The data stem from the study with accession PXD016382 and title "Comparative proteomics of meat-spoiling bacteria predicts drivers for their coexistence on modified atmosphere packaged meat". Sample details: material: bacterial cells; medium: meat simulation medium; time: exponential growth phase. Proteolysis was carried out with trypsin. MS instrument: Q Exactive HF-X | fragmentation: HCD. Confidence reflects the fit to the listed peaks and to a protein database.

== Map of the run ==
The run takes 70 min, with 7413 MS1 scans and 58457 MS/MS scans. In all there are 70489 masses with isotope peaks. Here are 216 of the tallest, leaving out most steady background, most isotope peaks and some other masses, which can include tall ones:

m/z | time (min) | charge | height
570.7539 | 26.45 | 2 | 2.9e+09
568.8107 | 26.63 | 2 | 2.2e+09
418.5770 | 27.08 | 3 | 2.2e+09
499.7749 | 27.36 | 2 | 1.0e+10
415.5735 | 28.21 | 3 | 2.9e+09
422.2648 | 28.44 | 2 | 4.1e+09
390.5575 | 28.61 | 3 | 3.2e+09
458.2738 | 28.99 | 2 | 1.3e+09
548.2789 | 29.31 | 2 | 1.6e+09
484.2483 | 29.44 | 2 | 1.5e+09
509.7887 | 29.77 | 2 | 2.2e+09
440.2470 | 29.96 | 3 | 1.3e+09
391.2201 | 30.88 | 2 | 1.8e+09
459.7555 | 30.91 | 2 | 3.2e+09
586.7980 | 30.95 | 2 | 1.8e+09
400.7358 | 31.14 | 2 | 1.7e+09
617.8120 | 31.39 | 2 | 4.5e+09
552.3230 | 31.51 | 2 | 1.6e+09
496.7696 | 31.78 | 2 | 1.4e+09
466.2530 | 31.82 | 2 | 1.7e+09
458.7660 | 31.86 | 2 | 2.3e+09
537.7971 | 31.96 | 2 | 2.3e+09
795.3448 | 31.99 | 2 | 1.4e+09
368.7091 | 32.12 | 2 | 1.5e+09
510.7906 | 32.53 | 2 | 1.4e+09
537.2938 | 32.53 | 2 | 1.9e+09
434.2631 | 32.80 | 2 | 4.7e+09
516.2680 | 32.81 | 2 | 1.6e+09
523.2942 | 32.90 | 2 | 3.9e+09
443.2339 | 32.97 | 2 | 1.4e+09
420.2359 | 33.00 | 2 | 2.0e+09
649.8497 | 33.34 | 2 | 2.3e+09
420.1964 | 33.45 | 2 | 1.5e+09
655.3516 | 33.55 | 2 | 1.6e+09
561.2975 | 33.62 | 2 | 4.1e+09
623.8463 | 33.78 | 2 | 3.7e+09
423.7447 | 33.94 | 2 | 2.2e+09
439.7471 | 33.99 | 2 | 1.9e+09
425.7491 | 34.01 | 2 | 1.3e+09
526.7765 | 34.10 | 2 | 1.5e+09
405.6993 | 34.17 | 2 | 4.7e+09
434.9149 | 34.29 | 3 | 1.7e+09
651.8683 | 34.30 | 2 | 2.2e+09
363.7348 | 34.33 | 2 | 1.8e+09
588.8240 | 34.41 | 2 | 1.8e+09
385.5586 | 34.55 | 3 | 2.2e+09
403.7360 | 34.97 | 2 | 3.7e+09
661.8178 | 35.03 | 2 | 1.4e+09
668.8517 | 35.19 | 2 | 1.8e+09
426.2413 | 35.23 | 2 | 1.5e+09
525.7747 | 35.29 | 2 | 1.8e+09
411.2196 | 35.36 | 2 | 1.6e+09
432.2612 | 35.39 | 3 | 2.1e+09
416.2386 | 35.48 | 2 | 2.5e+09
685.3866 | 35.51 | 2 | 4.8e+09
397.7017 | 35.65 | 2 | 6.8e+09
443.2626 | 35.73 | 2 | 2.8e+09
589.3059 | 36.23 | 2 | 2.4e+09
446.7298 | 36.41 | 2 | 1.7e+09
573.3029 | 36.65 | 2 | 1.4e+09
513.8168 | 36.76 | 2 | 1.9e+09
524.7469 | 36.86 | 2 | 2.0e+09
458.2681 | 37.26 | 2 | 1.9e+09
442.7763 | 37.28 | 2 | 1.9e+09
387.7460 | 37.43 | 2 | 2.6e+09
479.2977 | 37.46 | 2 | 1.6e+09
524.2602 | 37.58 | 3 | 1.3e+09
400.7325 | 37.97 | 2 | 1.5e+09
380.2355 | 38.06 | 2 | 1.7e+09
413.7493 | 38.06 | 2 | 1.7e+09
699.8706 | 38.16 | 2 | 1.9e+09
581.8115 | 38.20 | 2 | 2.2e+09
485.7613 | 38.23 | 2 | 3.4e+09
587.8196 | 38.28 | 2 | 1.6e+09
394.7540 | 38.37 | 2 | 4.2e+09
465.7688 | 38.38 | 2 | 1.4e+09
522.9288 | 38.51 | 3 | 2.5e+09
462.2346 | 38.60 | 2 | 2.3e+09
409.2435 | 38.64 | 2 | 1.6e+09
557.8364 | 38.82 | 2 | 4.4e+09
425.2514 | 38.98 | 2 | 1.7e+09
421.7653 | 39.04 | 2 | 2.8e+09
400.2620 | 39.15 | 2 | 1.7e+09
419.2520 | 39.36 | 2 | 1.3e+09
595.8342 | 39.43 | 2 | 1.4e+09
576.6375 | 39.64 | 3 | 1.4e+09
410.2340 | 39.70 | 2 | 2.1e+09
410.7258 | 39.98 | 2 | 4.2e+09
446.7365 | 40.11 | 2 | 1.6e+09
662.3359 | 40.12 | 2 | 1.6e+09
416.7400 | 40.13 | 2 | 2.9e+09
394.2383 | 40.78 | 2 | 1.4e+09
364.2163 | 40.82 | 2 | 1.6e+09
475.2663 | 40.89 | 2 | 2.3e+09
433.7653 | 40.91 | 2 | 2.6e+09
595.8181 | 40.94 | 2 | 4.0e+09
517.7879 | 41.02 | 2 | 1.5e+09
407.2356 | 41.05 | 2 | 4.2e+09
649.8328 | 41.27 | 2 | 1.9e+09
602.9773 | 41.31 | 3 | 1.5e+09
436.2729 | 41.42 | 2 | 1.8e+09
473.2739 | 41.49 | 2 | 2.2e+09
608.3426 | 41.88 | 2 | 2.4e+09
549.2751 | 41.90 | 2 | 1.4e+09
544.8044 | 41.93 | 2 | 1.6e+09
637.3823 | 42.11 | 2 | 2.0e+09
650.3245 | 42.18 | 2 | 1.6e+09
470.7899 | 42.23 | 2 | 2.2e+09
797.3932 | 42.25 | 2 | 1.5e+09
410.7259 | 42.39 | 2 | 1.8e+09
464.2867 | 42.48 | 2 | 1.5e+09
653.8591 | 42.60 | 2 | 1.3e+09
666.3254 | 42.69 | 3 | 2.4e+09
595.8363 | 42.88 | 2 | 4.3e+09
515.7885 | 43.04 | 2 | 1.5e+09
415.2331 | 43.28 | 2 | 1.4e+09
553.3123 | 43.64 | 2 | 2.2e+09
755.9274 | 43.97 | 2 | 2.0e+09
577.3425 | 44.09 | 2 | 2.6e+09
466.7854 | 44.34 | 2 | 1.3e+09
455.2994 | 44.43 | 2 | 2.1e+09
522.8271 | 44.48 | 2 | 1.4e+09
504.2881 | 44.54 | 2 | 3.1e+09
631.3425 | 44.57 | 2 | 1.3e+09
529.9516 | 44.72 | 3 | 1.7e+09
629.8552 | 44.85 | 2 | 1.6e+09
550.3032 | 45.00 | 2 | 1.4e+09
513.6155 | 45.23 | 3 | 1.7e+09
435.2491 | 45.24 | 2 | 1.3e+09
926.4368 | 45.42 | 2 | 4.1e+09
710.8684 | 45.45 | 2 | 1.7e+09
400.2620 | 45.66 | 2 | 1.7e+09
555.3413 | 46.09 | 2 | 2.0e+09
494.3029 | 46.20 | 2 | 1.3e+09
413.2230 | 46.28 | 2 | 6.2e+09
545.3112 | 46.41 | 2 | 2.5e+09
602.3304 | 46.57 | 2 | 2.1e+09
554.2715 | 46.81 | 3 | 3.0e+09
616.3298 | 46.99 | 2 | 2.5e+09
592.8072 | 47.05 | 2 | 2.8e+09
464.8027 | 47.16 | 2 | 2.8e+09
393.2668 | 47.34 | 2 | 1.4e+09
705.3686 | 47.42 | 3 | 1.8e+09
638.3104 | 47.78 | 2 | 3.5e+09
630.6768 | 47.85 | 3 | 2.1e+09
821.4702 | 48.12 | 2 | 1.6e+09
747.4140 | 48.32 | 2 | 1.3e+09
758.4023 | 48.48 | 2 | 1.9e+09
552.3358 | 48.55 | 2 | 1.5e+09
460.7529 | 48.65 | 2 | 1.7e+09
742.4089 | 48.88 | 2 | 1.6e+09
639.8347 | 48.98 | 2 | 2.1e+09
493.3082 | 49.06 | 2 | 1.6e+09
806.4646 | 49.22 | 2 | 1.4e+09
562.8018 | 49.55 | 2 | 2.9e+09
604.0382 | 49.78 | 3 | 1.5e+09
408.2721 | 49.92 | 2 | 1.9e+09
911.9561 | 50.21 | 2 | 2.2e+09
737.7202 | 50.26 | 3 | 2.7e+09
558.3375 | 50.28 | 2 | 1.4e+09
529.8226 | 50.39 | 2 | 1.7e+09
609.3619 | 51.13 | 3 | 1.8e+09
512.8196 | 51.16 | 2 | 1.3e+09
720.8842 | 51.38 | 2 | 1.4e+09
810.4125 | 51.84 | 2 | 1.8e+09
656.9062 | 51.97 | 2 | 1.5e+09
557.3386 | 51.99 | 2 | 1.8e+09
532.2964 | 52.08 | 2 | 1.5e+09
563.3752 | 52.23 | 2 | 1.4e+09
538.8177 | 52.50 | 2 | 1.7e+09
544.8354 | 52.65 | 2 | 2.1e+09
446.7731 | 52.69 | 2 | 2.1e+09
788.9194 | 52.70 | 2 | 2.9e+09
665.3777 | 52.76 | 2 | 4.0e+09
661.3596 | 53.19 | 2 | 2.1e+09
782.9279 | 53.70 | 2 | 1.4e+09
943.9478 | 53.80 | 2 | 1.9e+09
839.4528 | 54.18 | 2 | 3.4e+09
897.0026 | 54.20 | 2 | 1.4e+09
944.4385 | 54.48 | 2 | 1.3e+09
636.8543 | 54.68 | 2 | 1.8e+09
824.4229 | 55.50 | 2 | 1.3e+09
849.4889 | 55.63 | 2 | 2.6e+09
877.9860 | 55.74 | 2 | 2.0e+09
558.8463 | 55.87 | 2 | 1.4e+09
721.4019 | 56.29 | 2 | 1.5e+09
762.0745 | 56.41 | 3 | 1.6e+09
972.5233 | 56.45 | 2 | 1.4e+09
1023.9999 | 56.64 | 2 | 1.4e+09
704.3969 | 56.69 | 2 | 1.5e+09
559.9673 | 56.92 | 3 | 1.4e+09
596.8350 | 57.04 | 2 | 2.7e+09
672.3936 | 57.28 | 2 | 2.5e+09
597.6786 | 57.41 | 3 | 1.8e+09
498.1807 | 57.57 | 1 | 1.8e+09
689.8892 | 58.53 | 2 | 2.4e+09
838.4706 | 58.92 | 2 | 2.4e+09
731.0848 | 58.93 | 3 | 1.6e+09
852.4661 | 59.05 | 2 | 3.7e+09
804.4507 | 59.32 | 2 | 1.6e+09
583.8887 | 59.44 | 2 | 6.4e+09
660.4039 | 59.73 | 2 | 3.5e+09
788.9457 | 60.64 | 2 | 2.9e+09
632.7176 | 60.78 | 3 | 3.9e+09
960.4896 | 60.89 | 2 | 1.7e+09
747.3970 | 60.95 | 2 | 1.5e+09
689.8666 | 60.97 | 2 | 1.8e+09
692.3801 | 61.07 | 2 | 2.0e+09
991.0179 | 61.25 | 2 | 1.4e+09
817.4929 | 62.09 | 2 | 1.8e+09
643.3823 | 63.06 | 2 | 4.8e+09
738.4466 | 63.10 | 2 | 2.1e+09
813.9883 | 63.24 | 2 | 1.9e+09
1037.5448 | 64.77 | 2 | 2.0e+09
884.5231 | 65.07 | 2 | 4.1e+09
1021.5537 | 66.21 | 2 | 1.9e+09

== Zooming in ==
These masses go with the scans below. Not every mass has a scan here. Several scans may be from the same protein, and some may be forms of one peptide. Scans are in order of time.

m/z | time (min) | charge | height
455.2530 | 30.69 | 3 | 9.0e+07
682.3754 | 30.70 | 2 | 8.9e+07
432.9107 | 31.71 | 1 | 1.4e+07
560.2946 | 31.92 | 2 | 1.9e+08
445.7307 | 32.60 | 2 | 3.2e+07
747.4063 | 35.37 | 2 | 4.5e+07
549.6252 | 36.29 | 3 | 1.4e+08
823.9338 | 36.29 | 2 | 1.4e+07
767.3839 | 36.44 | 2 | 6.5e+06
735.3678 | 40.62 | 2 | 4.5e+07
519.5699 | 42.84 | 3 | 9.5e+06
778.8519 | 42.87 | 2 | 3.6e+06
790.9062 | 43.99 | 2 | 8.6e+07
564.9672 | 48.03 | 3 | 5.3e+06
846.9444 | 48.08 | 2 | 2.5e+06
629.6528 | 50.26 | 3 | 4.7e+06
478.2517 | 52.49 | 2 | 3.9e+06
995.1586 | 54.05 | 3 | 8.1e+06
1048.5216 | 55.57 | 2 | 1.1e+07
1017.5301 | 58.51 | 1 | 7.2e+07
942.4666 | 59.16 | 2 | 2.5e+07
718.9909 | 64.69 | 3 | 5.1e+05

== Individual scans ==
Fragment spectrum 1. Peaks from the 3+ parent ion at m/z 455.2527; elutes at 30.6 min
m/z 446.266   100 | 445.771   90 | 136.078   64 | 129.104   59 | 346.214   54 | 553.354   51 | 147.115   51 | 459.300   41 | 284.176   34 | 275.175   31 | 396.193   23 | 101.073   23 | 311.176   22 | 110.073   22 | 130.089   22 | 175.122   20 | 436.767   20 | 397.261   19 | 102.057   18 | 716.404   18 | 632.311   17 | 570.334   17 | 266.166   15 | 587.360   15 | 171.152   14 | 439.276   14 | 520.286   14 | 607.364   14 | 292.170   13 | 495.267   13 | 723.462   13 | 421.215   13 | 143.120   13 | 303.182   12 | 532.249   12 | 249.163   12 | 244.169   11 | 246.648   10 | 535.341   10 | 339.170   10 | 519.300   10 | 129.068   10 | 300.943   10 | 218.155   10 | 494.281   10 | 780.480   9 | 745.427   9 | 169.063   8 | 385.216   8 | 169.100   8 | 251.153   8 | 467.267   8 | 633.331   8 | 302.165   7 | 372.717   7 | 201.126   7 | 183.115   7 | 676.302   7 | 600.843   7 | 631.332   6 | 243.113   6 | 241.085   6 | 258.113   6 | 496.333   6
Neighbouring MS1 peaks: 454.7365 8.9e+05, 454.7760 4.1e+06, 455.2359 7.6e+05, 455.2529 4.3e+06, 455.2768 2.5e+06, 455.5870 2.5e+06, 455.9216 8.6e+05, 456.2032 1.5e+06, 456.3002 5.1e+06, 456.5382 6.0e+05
Peaks accounted for: {"y1 +K": 147.115, "y2 +A": 218.155, "y3 +G": 275.175, "y4 +A": 346.214, "y5 +L": 459.300, "y6 +Q": 587.360, "y7 +E": 716.404, "y11(2+)": 600.843, "b2 +YK": 292.170, "b3 +E": 421.215, "b4 +V": 520.286, "y1-H2O": 129.104, "y1-NH3": 130.089, "y2-NH3": 201.126, "y6-NH3": 570.334, "imm. Q": 101.073, "imm. E": 102.057, "imm. Y": 136.078}
Ranked matches:
  YKEVQEQLAGAK (confidence 0.99)
Apparently also in the isolation window: QGGLGVIHK/2 at m/z 454.77, with b3 243.113, y2 284.176, y3 397.261, y4 496.333, y5 553.354, y7 723.462, y8 780.480

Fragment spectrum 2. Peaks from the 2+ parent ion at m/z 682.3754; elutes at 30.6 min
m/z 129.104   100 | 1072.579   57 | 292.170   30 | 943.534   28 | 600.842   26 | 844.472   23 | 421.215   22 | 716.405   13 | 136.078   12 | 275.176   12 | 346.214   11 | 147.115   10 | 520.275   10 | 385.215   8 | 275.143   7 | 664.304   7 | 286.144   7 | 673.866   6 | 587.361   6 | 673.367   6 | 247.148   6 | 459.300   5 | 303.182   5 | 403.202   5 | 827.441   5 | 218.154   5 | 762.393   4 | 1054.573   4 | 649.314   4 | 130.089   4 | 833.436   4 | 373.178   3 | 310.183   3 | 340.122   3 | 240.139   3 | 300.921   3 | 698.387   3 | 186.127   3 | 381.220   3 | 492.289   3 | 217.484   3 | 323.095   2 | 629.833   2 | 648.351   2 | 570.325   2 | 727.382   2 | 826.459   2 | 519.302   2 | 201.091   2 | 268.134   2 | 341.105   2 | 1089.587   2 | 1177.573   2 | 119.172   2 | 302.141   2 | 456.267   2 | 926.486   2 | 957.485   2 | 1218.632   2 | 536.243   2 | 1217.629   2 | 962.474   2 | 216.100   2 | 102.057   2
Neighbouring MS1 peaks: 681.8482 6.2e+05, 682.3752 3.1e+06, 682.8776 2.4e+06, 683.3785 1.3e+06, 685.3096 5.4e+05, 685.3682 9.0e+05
The same neutral mass as scan 1, at another charge and at about the same time. Recurring here: scan 1's y1, y2, y3, y4, y5, y6, y7 and y11(2+).
Peaks accounted for: {"y1 +K": 147.115, "y2 +A": 218.154, "y3 +G": 275.176, "y4 +A": 346.214, "y5 +L": 459.300, "y6 +Q": 587.361, "y7 +E": 716.405, "y8 +Q": 844.472, "y9 +V": 943.534, "y10 +E": 1072.579, "y11(2+) +K": 600.842, "b2 +YK": 292.170, "b3 +E": 421.215, "b5 +VQ": 648.351, "b11": 1217.629, "y1-H2O": 129.104, "y1-NH3": 130.089, "y7-H2O": 698.387, "y8-H2O": 826.459, "y8-NH3": 827.441, "y10-H2O": 1054.573, "b2-NH3": 275.143, "b3-H2O": 403.202, "prec-H2O(2+)": 673.367, "prec-NH3(2+)": 673.866, "imm. E": 102.057, "imm. Y": 136.078, "b11+i": 1218.632}
Ranked matches:
  YKEVQEQLAGAK (confidence 0.99)

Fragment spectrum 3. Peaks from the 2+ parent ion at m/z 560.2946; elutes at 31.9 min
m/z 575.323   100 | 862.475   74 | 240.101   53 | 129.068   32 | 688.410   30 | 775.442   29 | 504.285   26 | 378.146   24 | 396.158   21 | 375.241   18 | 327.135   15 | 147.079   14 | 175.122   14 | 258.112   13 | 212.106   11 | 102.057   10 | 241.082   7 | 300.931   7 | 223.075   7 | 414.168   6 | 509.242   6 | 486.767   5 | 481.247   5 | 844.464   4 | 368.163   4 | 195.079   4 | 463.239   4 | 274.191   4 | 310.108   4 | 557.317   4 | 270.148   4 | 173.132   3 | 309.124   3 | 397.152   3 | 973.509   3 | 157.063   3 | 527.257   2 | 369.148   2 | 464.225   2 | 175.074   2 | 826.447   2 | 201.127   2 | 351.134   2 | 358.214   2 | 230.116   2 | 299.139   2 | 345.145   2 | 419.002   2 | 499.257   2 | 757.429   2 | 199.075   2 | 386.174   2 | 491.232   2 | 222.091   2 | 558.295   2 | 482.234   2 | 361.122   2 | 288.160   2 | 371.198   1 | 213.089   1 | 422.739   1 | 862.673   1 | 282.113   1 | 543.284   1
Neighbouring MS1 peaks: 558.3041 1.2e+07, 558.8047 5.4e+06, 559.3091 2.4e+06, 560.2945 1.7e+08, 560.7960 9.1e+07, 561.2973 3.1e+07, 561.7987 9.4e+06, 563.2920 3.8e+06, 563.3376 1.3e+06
Peaks accounted for: {"y1 +R": 175.122, "y2 +V": 274.191, "y3 +T": 375.241, "y4 +E": 504.285, "y5 +A": 575.323, "y6 +I": 688.410, "y7 +S": 775.442, "y8 +S": 862.475, "b2 +EQ": 258.112, "b3 +S": 345.145, "y3-NH3": 358.214, "y5-H2O": 557.317, "y5-NH3": 558.295, "y7-H2O": 757.429, "y8-H2O": 844.464, "y8-H2O(2+)": 422.739, "y9-NH3": 973.509, "y9-H2O(2+)": 486.767, "b2-H2O": 240.101, "b2-NH3": 241.082, "b3-H2O": 327.135, "b4-H2O": 414.168, "b5-H2O": 527.257, "a1": 102.057, "a2": 230.116, "SS-CO internal": 147.079, "SS-H2O internal": 157.063, "SI-CO internal": 173.132, "SS internal": 175.074, "SI internal": 201.127, "SSI-H2O internal": 270.148, "SSI internal": 288.160}
Ranked matches:
  EQSSIAETVR (confidence 0.99)

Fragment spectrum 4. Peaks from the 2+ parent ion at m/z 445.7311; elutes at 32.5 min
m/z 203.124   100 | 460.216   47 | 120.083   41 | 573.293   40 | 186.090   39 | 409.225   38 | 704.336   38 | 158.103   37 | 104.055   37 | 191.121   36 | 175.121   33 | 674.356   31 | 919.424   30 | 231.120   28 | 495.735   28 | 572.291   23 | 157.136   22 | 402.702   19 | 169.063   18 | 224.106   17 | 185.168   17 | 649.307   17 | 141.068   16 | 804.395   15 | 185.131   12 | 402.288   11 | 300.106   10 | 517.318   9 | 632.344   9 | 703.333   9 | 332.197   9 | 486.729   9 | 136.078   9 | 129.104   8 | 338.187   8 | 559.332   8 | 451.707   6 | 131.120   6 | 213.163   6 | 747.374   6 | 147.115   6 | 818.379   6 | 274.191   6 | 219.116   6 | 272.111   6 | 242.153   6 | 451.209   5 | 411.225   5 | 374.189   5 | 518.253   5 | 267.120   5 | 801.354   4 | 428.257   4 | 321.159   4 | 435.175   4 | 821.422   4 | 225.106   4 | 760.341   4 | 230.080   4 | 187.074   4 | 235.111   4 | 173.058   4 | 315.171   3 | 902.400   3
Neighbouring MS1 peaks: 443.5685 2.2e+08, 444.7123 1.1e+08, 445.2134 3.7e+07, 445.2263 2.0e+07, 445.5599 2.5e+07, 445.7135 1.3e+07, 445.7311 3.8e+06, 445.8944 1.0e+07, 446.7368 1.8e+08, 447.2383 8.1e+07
Peaks accounted for: {"y1 +R": 175.121, "y4 +VED": 518.253, "y5 +M": 649.307, "b2 +LQ": 242.153, "y6-NH3": 760.341, "imm. M": 104.055}
Ranked matches:
  LQMVEDR (confidence 0.90)

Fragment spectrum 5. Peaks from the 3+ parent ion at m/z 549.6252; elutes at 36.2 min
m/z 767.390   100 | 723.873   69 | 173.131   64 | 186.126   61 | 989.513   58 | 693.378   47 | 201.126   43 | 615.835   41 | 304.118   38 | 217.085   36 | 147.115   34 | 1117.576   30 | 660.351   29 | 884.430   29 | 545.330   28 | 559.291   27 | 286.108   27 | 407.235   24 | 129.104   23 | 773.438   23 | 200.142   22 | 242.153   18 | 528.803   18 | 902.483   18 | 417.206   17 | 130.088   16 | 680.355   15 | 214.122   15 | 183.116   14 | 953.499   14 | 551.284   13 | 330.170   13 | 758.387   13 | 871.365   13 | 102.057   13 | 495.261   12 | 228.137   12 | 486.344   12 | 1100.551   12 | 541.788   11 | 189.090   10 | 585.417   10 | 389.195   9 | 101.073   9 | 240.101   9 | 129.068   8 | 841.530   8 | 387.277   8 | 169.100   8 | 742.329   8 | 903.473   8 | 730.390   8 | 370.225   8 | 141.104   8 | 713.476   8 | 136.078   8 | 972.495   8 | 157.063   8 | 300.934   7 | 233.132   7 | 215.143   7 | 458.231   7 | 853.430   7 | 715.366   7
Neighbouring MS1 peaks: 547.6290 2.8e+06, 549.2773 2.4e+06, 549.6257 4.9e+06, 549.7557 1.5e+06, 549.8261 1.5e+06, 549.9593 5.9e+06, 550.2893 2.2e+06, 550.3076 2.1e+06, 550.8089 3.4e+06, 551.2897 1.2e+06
Peaks accounted for: {"y1 +K": 147.115, "y5": 660.351, "y6 +I": 773.438, "y7 +E": 902.483, "y8 +S": 989.513, "y8(2+)": 495.261, "y9 +Q": 1117.576, "y9(2+)": 559.291, "y10(2+) +I": 615.835, "y11(2+) +E": 680.355, "y12(2+) +S": 723.873, "y13(2+) +S": 767.390, "b2 +IS": 201.126, "b4 +SE": 417.206, "y1-H2O": 129.104, "y1-NH3": 130.088, "y8-NH3": 972.495, "y9-NH3": 1100.551, "y12-NH3(2+)": 715.366, "y13-H2O(2+)": 758.387, "b2-H2O": 183.116, "a2": 173.131, "SE-CO internal": 189.090, "SE internal": 217.085, "IQ internal": 242.153, "SSE-H2O internal": 286.108, "SSE internal": 304.118, "SEI internal": 330.170, "SEIQ internal": 458.231, "imm. Q": 101.073, "imm. E": 102.057}
Ranked matches:
  ISSEIQSEIDQNRK (confidence 0.99)

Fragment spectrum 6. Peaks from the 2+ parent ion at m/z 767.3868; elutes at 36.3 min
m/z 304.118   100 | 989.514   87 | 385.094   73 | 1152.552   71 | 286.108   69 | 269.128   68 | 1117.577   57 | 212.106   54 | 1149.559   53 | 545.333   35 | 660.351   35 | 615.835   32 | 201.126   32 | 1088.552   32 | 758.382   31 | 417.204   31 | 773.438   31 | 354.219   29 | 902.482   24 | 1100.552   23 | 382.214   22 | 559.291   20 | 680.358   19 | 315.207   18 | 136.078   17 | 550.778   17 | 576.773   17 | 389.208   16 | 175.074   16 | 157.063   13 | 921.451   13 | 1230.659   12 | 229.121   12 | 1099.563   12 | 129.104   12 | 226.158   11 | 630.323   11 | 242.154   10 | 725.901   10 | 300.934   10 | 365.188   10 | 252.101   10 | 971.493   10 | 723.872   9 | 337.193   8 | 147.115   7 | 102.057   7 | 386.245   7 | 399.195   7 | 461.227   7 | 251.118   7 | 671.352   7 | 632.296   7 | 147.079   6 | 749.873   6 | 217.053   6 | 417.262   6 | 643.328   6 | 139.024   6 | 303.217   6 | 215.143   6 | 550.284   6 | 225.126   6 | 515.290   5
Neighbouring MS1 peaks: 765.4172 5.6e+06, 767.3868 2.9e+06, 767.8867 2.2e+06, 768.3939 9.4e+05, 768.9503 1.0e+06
Compared with scan 5, this peptide measures about 113.09 Da lighter. Shared peaks include scan 5's y6, y7, y8, y9, y9(2+), y10(2+), y11(2+) and y12(2+). Moved by the same mass: scan 5's b4 to 304.118 (b3 here).
Peaks accounted for: {"y1 +K": 147.115, "y2 +R": 303.217, "y3 +N": 417.262, "y5 +DQ": 660.351, "y6 +I": 773.438, "y7 +E": 902.482, "y8 +S": 989.514, "y9 +Q": 1117.577, "y9(2+)": 559.291, "y10 +I": 1230.659, "y10(2+)": 615.835, "y11(2+) +E": 680.358, "y12(2+) +S": 723.872, "b2 +SS": 175.074, "b3 +E": 304.118, "b4 +I": 417.204, "b6 +QS": 632.296, "y1-H2O": 129.104, "y5-NH3": 643.328, "y9-H2O": 1099.563, "y9-NH3": 1100.552, "y9-H2O(2+)": 550.284, "y9-NH3(2+)": 550.778, "y11-H2O(2+)": 671.352, "b2-H2O": 157.063, "b3-H2O": 286.108, "b4-H2O": 399.195, "a2": 147.079, "a4": 389.208, "prec-H2O(2+)": 758.382, "ID-CO internal": 201.126, "ID internal": 229.121, "IQ internal": 242.154, "imm. E": 102.057}
Ranked matches:
  SSEIQSEIDQNRK (confidence 0.99)

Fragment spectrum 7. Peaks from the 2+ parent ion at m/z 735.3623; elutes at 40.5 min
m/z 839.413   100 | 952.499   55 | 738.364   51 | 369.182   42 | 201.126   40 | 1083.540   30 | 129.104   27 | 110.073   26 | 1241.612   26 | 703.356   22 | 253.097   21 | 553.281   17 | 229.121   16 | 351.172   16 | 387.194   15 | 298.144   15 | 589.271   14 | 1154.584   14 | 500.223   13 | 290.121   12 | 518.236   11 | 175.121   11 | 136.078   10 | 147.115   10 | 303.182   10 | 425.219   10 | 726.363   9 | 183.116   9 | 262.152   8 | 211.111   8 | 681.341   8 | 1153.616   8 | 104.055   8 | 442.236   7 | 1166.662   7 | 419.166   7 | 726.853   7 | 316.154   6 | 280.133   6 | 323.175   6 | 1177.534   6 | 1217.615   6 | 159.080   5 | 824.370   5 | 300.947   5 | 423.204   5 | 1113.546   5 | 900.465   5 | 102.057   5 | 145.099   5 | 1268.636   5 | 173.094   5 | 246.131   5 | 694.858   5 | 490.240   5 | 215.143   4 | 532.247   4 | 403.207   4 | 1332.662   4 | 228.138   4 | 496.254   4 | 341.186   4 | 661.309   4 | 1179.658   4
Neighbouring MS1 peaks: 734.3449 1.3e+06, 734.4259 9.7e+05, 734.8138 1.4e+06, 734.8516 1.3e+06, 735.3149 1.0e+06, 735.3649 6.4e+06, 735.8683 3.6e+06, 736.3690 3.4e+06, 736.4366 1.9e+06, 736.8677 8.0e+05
Peaks accounted for: {"y1 +R": 175.121, "y2 +S": 262.152, "y3 +Y": 425.219, "y4 +A": 496.254, "y5 +G": 553.281, "y6 +Q": 681.341, "y7 +G": 738.364, "y8 +T": 839.413, "y9 +I": 952.499, "y10 +M": 1083.540, "y11 +A": 1154.584, "y12 +S": 1241.612, "b2 +EV": 229.121, "b3 +S": 316.154, "b4 +A": 387.194, "b5 +M": 518.236, "b2-H2O": 211.111, "b3-H2O": 298.144, "b4-H2O": 369.182, "b5-H2O": 500.223, "a1": 102.057, "a2": 201.126, "a5": 490.240, "prec-H2O(2+)": 726.363, "prec-NH3(2+)": 726.853, "SA internal": 159.080, "IT internal": 215.143, "SAM internal": 290.121, "SAMI internal": 403.207, "imm. M": 104.055, "imm. Y": 136.078}
Ranked matches:
  EVSAMITGQGAYSR (confidence 0.90)

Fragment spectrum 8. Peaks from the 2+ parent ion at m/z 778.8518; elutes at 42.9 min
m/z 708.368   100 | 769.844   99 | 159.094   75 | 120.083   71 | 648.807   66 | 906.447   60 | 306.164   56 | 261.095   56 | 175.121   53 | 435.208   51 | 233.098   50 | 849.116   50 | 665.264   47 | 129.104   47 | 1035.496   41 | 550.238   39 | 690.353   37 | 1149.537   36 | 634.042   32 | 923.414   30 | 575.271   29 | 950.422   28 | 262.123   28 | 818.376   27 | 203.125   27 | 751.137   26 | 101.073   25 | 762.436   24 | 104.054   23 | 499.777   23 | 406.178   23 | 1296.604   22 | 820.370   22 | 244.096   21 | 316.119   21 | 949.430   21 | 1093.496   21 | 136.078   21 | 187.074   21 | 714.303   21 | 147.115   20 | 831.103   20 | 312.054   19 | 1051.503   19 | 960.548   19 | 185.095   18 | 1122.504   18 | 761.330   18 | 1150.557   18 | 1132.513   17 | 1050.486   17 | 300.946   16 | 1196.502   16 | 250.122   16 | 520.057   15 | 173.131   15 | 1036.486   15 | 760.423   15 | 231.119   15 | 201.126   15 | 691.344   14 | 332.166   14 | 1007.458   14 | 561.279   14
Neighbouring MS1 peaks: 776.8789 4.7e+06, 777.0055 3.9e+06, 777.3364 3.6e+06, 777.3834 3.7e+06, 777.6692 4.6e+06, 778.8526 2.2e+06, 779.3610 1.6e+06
Peaks accounted for: {"y1 +R": 175.121, "y2 +M": 306.164, "y3 +E": 435.208, "y4 +D": 550.238, "y5 +D": 665.264, "y7 +KL": 906.447, "y8 +E": 1035.496, "y9 +N": 1149.537, "y9(2+)": 575.271, "y10 +F": 1296.604, "y10(2+)": 648.807, "b2 +EM": 261.095, "b8": 1007.458, "b9 +D": 1122.504, "y9-NH3": 1132.513, "a2": 233.098, "prec-H2O(2+)": 769.844, "NE internal": 244.096, "FN internal": 262.123, "imm. M": 104.054, "imm. F": 120.083}
Ranked matches:
  EMFNEKLDDEMR (confidence 0.99)

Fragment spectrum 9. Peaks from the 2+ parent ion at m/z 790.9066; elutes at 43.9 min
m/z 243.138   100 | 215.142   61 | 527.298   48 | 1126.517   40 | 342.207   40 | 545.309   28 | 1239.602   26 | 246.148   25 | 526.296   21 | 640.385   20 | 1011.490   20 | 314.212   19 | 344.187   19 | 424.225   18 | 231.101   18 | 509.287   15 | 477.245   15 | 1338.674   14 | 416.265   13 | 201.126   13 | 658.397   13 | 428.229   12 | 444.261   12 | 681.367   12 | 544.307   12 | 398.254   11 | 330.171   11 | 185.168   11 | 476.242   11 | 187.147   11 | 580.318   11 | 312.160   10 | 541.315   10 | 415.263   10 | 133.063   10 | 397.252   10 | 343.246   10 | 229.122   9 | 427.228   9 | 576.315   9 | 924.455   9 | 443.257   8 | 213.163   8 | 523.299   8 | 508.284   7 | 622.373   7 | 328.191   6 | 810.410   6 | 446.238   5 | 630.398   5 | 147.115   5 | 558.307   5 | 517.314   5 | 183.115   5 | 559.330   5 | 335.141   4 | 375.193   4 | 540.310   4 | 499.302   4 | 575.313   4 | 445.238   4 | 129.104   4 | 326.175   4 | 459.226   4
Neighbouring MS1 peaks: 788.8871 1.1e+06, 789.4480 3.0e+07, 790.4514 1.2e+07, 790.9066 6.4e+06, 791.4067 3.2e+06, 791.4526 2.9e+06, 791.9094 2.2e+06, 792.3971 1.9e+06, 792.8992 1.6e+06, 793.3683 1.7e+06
Peaks accounted for: {"y1 +K": 147.115, "y4 +GGY": 424.225, "y5 +V": 523.299, "y6 +G": 580.318, "y7 +T": 681.367, "y8 +E": 810.410, "y9 +N": 924.455, "y10 +S": 1011.490, "y11 +D": 1126.517, "y12 +L": 1239.602, "y13 +V": 1338.674, "b2 +IE": 243.138, "b3 +V": 342.207, "y1-H2O": 129.104, "a2": 215.142, "a3": 314.212, "VL-CO internal": 185.168, "EV-CO internal": 201.126, "VL internal": 213.163, "EV internal": 229.122, "ET internal": 231.101, "VLD internal": 328.191}
Ranked matches:
  IEVLDSNETGVGGYK (confidence 0.99)

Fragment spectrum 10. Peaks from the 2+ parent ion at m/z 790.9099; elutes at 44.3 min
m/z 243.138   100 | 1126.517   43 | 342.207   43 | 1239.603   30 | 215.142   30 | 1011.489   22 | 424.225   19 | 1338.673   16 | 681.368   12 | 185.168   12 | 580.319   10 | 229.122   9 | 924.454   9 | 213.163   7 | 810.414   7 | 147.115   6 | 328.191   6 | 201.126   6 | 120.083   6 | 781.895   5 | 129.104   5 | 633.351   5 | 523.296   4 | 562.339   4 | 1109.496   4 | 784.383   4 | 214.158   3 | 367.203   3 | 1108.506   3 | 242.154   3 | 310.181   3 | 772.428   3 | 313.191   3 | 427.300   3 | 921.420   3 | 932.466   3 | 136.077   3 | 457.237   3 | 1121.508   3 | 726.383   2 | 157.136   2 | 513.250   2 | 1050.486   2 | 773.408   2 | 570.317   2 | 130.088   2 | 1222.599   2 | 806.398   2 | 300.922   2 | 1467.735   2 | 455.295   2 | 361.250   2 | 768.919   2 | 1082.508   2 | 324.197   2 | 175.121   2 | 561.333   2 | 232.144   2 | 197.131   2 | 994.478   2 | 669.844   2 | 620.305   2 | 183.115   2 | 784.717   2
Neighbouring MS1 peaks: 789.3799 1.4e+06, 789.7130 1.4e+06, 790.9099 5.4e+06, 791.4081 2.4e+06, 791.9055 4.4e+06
The same precursor as scan 9 and at about the same time. Recurring here: scan 9's y6, y7, y8, y9, y10, y11, y12 and y13.
Peaks accounted for: {"y1 +K": 147.115, "y2 +Y": 310.181, "y3 +G": 367.203, "y4 +G": 424.225, "y5 +V": 523.296, "y6 +G": 580.319, "y7 +T": 681.368, "y8 +E": 810.414, "y9 +N": 924.454, "y10 +S": 1011.489, "y11 +D": 1126.517, "y12 +L": 1239.603, "y12(2+)": 620.305, "y13 +V": 1338.673, "y13(2+)": 669.844, "b2 +IE": 243.138, "b3 +V": 342.207, "b4 +L": 455.295, "b5 +D": 570.317, "y1-H2O": 129.104, "y1-NH3": 130.088, "y11-H2O": 1108.506, "y11-NH3": 1109.496, "b3-H2O": 324.197, "a2": 215.142, "a4": 427.300, "prec-H2O(2+)": 781.895, "VL-CO internal": 185.168, "EV-CO internal": 201.126, "VL internal": 213.163, "EV internal": 229.122, "VLD internal": 328.191, "EVLD internal": 457.237, "imm. Y": 136.077}
Ranked matches:
  IEVLDSNETGVGGYK (confidence 0.99)

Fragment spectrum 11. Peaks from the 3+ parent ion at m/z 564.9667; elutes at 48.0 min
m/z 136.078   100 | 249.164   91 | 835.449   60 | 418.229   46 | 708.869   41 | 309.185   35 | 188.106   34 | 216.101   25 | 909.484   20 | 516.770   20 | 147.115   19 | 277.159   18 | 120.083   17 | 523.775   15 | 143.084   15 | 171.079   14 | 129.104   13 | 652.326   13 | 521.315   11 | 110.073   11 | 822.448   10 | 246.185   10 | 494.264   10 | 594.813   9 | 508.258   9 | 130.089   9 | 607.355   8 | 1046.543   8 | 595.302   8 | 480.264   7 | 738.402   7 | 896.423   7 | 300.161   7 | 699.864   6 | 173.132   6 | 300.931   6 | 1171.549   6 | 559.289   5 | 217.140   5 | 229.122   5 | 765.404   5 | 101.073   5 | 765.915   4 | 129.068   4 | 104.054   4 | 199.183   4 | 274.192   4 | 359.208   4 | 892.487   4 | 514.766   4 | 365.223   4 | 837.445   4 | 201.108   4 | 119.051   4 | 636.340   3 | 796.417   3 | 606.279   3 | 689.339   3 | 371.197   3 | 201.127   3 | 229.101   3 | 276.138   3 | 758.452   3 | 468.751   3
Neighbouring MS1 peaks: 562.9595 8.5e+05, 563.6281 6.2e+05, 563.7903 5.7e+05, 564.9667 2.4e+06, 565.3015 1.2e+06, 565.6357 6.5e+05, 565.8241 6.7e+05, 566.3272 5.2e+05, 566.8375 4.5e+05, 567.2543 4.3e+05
Peaks accounted for: {"y1 +K": 147.115, "y2 +V": 246.185, "y4 +FQ": 521.315, "y5 +D": 636.340, "y7 +SV": 822.448, "y8 +S": 909.484, "y9 +H": 1046.543, "y9(2+)": 523.775, "y10(2+) +A": 559.289, "y11(2+) +A": 594.813, "y12(2+) +D": 652.326, "y13(2+) +L": 708.869, "b2 +YI": 277.159, "y1-H2O": 129.104, "y1-NH3": 130.089, "y6-H2O(2+)": 359.208, "y9-H2O(2+)": 514.766, "y13-H2O(2+)": 699.864, "a2": 249.164, "AA internal": 143.084, "LD-CO internal": 201.127, "LD internal": 229.122, "FQ internal": 276.138, "LDA internal": 300.161, "LDAA internal": 371.197, "imm. Q": 101.073, "imm. H": 110.073, "imm. F": 120.083, "imm. Y": 136.078}
Ranked matches:
  YILDAAHSSVDFQVK (confidence 0.99)

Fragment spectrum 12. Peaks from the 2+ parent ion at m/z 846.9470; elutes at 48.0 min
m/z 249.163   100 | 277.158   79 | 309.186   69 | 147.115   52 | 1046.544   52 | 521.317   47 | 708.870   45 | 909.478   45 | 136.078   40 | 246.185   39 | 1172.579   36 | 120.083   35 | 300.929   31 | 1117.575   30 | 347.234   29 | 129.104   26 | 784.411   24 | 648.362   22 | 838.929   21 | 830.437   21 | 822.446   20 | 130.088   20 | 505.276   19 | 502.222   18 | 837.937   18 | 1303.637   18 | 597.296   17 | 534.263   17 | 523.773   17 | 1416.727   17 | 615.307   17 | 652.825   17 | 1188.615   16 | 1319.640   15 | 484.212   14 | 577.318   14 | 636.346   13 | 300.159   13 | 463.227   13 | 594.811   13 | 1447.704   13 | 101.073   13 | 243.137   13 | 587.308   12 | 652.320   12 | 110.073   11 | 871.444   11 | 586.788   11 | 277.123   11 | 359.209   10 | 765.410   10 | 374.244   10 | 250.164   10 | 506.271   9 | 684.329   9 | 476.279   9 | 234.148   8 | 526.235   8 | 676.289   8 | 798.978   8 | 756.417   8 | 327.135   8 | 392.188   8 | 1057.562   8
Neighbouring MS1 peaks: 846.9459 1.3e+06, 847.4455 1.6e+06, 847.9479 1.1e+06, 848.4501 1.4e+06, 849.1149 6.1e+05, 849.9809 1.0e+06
Same neutral mass as scan 11, at another charge and at about the same time. The peaks in common include that scan's y5, y7, y8, y9, y9(2+), y11(2+), y12(2+) and y13(2+).
Peaks accounted for: {"y1 +K": 147.115, "y2 +V": 246.185, "y3 +Q": 374.244, "y4 +F": 521.317, "y5 +D": 636.346, "y7 +SV": 822.446, "y8 +S": 909.478, "y9 +H": 1046.544, "y9(2+)": 523.773, "y10 +A": 1117.575, "y11 +A": 1188.615, "y11(2+)": 594.811, "y12 +D": 1303.637, "y12(2+)": 652.320, "y13 +L": 1416.727, "y13(2+)": 708.870, "y14(2+) +I": 765.410, "b2 +YI": 277.158, "b4 +LD": 505.276, "b7 +AAH": 784.411, "b8 +S": 871.444, "b11 +SVD": 1172.579, "b11(2+)": 586.788, "b12 +F": 1319.640, "b13 +Q": 1447.704, "y1-H2O": 129.104, "y1-NH3": 130.088, "a2": 249.163, "a7": 756.417, "prec-H2O(2+)": 837.937, "LDA internal": 300.159, "imm. Q": 101.073, "imm. H": 110.073, "imm. F": 120.083, "imm. Y": 136.078, "y12(2+)+i": 652.825}
Ranked matches:
  YILDAAHSSVDFQVK (confidence 0.99)

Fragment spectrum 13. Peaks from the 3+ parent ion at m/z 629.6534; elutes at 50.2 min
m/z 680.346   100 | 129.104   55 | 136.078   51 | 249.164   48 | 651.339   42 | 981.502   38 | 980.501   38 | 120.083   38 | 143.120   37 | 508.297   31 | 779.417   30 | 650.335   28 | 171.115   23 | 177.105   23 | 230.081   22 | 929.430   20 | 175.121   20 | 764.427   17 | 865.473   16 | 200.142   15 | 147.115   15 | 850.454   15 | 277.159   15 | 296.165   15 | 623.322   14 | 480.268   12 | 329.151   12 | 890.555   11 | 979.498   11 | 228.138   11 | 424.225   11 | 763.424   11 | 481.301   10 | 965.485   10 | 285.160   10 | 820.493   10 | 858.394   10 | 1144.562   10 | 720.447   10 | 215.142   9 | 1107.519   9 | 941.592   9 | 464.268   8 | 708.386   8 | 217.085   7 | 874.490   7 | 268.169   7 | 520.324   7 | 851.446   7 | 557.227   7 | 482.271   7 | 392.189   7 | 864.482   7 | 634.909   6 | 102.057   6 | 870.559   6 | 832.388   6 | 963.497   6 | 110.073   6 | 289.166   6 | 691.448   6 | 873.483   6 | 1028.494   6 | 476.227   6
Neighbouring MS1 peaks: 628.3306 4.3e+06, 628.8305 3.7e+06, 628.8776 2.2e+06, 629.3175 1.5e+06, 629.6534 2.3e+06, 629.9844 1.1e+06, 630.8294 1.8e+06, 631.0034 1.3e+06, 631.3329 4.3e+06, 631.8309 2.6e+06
Peaks accounted for: {"y1 +R": 175.121, "y4 +SFV": 508.297, "y5 +D": 623.322, "y6 +G": 680.346, "y7 +V": 779.417, "y8 +A": 850.454, "y9 +D": 965.485, "b4": 480.268, "b5(2+) +P": 289.166, "b10": 1107.519, "a2": 177.105, "AVG internal": 228.138, "PTNED internal": 557.227, "imm. E": 102.057, "imm. F": 120.083}
Ranked matches:
  GFKFPTNEDAVGDSFVR selected as M+1 (confidence 0.99)

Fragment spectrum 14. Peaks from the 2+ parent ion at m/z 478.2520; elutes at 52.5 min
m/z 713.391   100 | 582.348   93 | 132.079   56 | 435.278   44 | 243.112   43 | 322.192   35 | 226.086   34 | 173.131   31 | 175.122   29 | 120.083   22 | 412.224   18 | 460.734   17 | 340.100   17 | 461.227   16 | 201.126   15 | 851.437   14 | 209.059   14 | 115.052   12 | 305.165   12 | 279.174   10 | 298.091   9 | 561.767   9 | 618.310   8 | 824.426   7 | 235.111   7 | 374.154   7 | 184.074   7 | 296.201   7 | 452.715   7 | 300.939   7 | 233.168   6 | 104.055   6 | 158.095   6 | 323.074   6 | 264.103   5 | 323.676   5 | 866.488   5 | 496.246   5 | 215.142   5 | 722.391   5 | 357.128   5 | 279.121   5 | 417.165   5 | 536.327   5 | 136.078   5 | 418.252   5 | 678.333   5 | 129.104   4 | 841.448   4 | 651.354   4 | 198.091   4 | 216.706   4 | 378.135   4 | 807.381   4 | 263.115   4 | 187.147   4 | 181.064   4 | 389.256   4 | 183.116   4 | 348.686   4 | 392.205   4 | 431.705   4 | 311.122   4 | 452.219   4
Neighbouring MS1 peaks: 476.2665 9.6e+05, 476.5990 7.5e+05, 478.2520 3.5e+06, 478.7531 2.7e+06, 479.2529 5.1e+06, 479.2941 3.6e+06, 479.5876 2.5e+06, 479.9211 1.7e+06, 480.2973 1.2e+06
Peaks accounted for: {"y1 +R": 175.122, "y2 +F": 322.192, "y3 +L": 435.278, "y4 +F": 582.348, "y5 +M": 713.391, "y6 +Q": 841.448, "b2 +NQ": 243.112, "b3 +M": 374.154, "y1-NH3": 158.095, "y2-NH3": 305.165, "y3-NH3": 418.252, "y5-NH3(2+)": 348.686, "y6-NH3": 824.426, "b2-NH3": 226.086, "b3-NH3": 357.128, "MF internal": 279.121, "MFL internal": 392.205, "imm. M": 104.055, "imm. F": 120.083}
Ranked matches:
  NQMFLFR (confidence 0.99)

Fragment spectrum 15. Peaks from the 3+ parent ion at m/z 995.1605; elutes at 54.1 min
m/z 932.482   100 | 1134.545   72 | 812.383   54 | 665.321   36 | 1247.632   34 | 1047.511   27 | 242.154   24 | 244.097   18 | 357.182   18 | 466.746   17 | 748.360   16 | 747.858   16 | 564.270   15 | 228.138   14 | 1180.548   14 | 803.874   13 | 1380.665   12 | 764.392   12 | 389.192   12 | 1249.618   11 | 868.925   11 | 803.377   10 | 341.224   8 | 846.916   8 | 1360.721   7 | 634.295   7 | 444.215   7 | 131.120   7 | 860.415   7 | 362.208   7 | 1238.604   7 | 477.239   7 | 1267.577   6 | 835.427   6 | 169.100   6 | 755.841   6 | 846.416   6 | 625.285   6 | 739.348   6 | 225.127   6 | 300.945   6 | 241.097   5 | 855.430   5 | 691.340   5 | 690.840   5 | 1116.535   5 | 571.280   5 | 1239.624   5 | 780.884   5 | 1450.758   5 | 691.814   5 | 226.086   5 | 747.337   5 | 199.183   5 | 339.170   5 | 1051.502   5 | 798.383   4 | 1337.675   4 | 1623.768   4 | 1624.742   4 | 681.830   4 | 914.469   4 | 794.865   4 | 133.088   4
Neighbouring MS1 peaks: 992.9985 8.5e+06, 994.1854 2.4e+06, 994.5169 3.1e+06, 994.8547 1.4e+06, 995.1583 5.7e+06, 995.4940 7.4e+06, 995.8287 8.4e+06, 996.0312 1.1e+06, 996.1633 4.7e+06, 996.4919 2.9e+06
Peaks accounted for: {"y3 +TNK": 362.208, "y4 +D": 477.239, "y5 +S": 564.270, "y6 +T": 665.321, "y7 +V": 764.392, "y8 +A": 835.427, "y9 +P": 932.482, "y9(2+)": 466.746, "y10 +D": 1047.511, "y11 +S": 1134.545, "y12 +L": 1247.632, "y13 +L": 1360.721, "b2 +LQ": 242.154, "b3 +M[+15.9949]": 389.192, "b8": 1051.502, "b9 +E": 1180.548, "b10 +S": 1267.577, "b10(2+)": 634.295, "b11 +L": 1380.665, "b11(2+)": 690.840, "b12(2+) +N": 747.858, "b13 +E": 1623.768, "b13(2+)": 812.383, "b14(2+) +L": 868.925, "y9-H2O": 914.469, "y11-H2O": 1116.535, "b2-NH3": 225.127, "b10-H2O(2+)": 625.285, "b11-H2O(2+)": 681.830, "b12-NH3(2+)": 739.348, "b13-H2O(2+)": 803.377, "b13-NH3(2+)": 803.874, "b14-NH3(2+)": 860.415, "PA internal": 169.100, "NE-H2O internal": 226.086, "LN internal": 228.138, "NE internal": 244.097, "LNE-H2O internal": 339.170, "LNE internal": 357.182, "ESLN internal": 444.215, "PAVTSD internal": 571.280, "b11(2+)+i": 691.340, "b12(2+)+i": 748.360}
Ranked matches:
  LQM[+15.9949]VEDRYESLNELLSDPAVTSDTNK (confidence 0.99)

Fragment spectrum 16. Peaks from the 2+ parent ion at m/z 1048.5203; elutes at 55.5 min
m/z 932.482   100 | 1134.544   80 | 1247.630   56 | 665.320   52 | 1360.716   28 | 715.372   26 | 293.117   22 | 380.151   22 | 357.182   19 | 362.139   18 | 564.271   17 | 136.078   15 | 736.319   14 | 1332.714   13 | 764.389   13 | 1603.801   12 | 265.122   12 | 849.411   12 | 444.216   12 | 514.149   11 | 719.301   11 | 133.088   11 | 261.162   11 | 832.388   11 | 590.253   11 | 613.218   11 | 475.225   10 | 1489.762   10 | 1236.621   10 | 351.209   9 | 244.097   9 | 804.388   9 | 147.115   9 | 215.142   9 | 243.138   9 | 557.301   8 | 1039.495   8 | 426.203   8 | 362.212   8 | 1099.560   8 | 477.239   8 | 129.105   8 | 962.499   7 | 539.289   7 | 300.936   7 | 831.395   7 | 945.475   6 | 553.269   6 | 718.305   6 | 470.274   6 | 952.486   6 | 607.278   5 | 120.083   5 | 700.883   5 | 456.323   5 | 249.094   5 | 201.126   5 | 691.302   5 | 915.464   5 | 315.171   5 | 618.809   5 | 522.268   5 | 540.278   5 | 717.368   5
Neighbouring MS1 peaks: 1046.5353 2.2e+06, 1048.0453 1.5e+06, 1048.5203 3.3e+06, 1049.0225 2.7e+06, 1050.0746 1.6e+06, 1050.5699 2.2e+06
Compared with scan 15, this peptide measures about 887.43 Da lighter. The peaks in common include scan 15's y4, y5, y6, y7, y9, y11, y12 and y13. Moved by the same mass: scan 15's b9 to 293.117 (b2 here), b10 to 380.151 (b3 here), b13 to 736.319 (b6 here).
Peaks accounted for: {"y1 +K": 147.115, "y2 +N": 261.162, "y3 +T": 362.212, "y4 +D": 477.239, "y5 +S": 564.271, "y6 +T": 665.320, "y7 +V": 764.389, "y9 +PA": 932.482, "y11 +SD": 1134.544, "y12 +L": 1247.630, "y13 +L": 1360.716, "y14 +E": 1489.762, "y15 +N": 1603.801, "b2 +YE": 293.117, "b3 +S": 380.151, "b5 +LN": 607.278, "b6 +E": 736.319, "b7 +L": 849.411, "b8 +L": 962.499, "y1-H2O": 129.105, "b3-H2O": 362.139, "b4-H2O": 475.225, "b5-NH3": 590.253, "b6-NH3": 719.301, "b7-H2O": 831.395, "b7-NH3": 832.388, "b8-NH3": 945.475, "a2": 265.122, "SL internal": 201.126, "EL-CO internal": 215.142, "EL internal": 243.138, "NE internal": 244.097, "SLN internal": 315.171, "LNE internal": 357.182, "ESLN internal": 444.216, "imm. Y": 136.078}
Ranked matches:
  YESLNELLSDPAVTSDTNK (confidence 0.99)

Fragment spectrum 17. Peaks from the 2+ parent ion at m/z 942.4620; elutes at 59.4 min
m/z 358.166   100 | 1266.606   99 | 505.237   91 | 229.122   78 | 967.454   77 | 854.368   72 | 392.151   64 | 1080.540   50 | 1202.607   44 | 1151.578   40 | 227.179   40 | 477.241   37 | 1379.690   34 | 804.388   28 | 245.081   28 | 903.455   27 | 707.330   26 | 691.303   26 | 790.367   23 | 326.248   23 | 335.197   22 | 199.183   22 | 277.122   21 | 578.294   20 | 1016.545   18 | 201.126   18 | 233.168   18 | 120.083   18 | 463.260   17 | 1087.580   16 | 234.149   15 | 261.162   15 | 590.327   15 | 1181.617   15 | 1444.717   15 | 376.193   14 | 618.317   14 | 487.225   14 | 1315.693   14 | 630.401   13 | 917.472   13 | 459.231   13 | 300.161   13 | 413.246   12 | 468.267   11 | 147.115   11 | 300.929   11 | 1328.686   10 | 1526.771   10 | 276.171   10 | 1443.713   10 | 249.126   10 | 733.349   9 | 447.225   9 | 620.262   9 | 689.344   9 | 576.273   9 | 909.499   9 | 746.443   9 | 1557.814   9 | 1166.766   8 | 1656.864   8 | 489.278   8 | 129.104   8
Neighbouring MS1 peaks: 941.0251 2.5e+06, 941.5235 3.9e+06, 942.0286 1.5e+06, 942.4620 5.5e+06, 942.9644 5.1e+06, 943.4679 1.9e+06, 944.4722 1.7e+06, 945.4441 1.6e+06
Peaks accounted for: {"y1 +K": 147.115, "y2 +S": 234.149, "y3 +T": 335.197, "y4 +Q": 463.260, "y6 +ED": 707.330, "y7 +M[+15.9949]": 854.368, "y8 +I": 967.454, "y9 +L": 1080.540, "y10 +A": 1151.578, "y11 +D": 1266.606, "y12 +I": 1379.690, "y13 +F": 1526.771, "b2 +ID": 229.122, "b3 +E": 358.166, "b4 +F": 505.237, "b5 +I": 618.317, "b6 +D": 733.349, "b7 +A": 804.388, "b8 +L": 917.472, "y1-H2O": 129.104, "y7-CH4SO": 790.367, "y8-CH4SO": 903.455, "y9-CH4SO": 1016.545, "y10-CH4SO": 1087.580, "y11-CH4SO": 1202.607, "y12-CH4SO": 1315.693, "b4-H2O": 487.225, "a2": 201.126, "a4": 477.241, "a5": 590.327, "LI-CO internal": 199.183, "LI internal": 227.179, "FI-CO internal": 233.168, "DE internal": 245.081, "EF-CO internal": 249.126, "FI internal": 261.162, "EF internal": 277.122, "IDA internal": 300.161, "FID internal": 376.193, "DEF internal": 392.151, "IDAL internal": 413.246, "imm. F": 120.083}
Ranked matches:
  IDEFIDALIM[+15.9949]EDQTSK (confidence 0.99)

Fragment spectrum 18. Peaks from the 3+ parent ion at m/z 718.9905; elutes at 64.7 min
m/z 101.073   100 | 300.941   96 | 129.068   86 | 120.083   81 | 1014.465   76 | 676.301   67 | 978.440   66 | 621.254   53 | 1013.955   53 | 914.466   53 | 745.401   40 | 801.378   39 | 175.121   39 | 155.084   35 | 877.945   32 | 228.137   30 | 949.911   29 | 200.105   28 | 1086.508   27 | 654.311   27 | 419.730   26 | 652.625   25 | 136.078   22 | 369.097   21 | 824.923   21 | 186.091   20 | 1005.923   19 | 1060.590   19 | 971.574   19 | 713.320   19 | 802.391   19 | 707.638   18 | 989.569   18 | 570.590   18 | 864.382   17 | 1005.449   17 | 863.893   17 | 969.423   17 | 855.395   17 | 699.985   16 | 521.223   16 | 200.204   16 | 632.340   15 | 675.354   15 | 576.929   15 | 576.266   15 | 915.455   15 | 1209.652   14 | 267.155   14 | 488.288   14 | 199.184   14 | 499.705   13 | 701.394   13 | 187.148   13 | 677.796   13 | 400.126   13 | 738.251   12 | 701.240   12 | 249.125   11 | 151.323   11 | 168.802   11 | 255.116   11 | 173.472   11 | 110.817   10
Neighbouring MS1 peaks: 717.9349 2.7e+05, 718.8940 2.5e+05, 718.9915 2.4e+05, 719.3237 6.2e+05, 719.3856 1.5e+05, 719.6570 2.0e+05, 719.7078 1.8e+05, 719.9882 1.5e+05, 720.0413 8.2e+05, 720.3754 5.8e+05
Peaks accounted for: {"y1 +R": 175.121, "y5": 654.311, "y6 +F": 801.378, "y7 +L": 914.466, "y9 +GD": 1086.508, "y15(2+)": 863.893, "y17(2+) +GD": 949.911, "y18(2+) +G": 978.440, "y18(3+)": 652.625, "y19(2+) +A": 1013.955, "y19(3+)": 676.301, "y20(3+) +A": 699.985, "b2 +GA": 129.068, "b3 +A": 200.105, "b9": 738.251, "y15-NH3(2+)": 855.395, "y18-H2O(2+)": 969.423, "y19-NH3(2+)": 1005.449, "a2": 101.073, "prec-NH3(3+)": 713.320, "AGG internal": 186.091, "imm. F": 120.083, "imm. Y": 136.078, "y19(2+)+i": 1014.465}
Ranked matches:
  GAAGGDEAALFAGDLFNMYAR with a calcium ion in place of two protons (+37.947 Da); the site is not settled (confidence 0.90)

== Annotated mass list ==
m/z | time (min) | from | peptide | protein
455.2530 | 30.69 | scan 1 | YKEVQEQLAGAK | prfA
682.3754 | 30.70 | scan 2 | YKEVQEQLAGAK | prfA
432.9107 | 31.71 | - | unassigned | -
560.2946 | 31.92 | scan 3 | EQSSIAETVR | prfA
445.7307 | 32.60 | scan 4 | LQMVEDR | prfA
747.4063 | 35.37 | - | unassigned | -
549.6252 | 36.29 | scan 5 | ISSEIQSEIDQNRK | prfA
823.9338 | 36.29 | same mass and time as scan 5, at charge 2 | ISSEIQSEIDQNRK | prfA
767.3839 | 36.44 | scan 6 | SSEIQSEIDQNRK | prfA
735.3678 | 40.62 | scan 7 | EVSAMITGQGAYSR | prfA
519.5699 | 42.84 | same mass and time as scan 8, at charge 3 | EMFNEKLDDEMR | prfA
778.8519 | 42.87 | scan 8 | EMFNEKLDDEMR | prfA
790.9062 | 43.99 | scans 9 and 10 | IEVLDSNETGVGGYK | prfA
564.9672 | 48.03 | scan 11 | YILDAAHSSVDFQVK | Polyisoprenoid-binding protein (A0A1D2LJM3)
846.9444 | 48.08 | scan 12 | YILDAAHSSVDFQVK | Polyisoprenoid-binding protein (A0A1D2LJM3)
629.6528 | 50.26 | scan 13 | GFKFPTNEDAVGDSFVR selected as M+1 | ycgQ
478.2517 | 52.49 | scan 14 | NQMFLFR | ycgQ
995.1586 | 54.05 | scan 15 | LQM[+15.9949]VEDRYESLNELLSDPAVTSDTNK | prfA
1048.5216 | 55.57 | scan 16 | YESLNELLSDPAVTSDTNK | prfA
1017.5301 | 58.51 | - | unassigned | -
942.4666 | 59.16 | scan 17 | IDEFIDALIM[+15.9949]EDQTSK | prfA
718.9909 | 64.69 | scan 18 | GAAGGDEAALFAGDLFNMYAR + a calcium ion in place of two protons (+37.947 Da) (site open) | prfA

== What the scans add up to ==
- Scans 1, 2, 3, 4, 5, 6, 7, 8, 9, 10, 15, 16, 17 and 18: 12 peptides of Peptide chain release factor 1 (prfA, A0A1D2KDG6). These scans cover residues 5-30, 37-46, 51-74, 116-136, 145-173, 280-293 and 335-350 of its 356 residues.
- Scans 13 and 14: 2 peptides of TIGR03943 family protein (ycgQ, A0A1D2K3B0). These scans cover residues 117-133 and 210-216 of its 289 residues.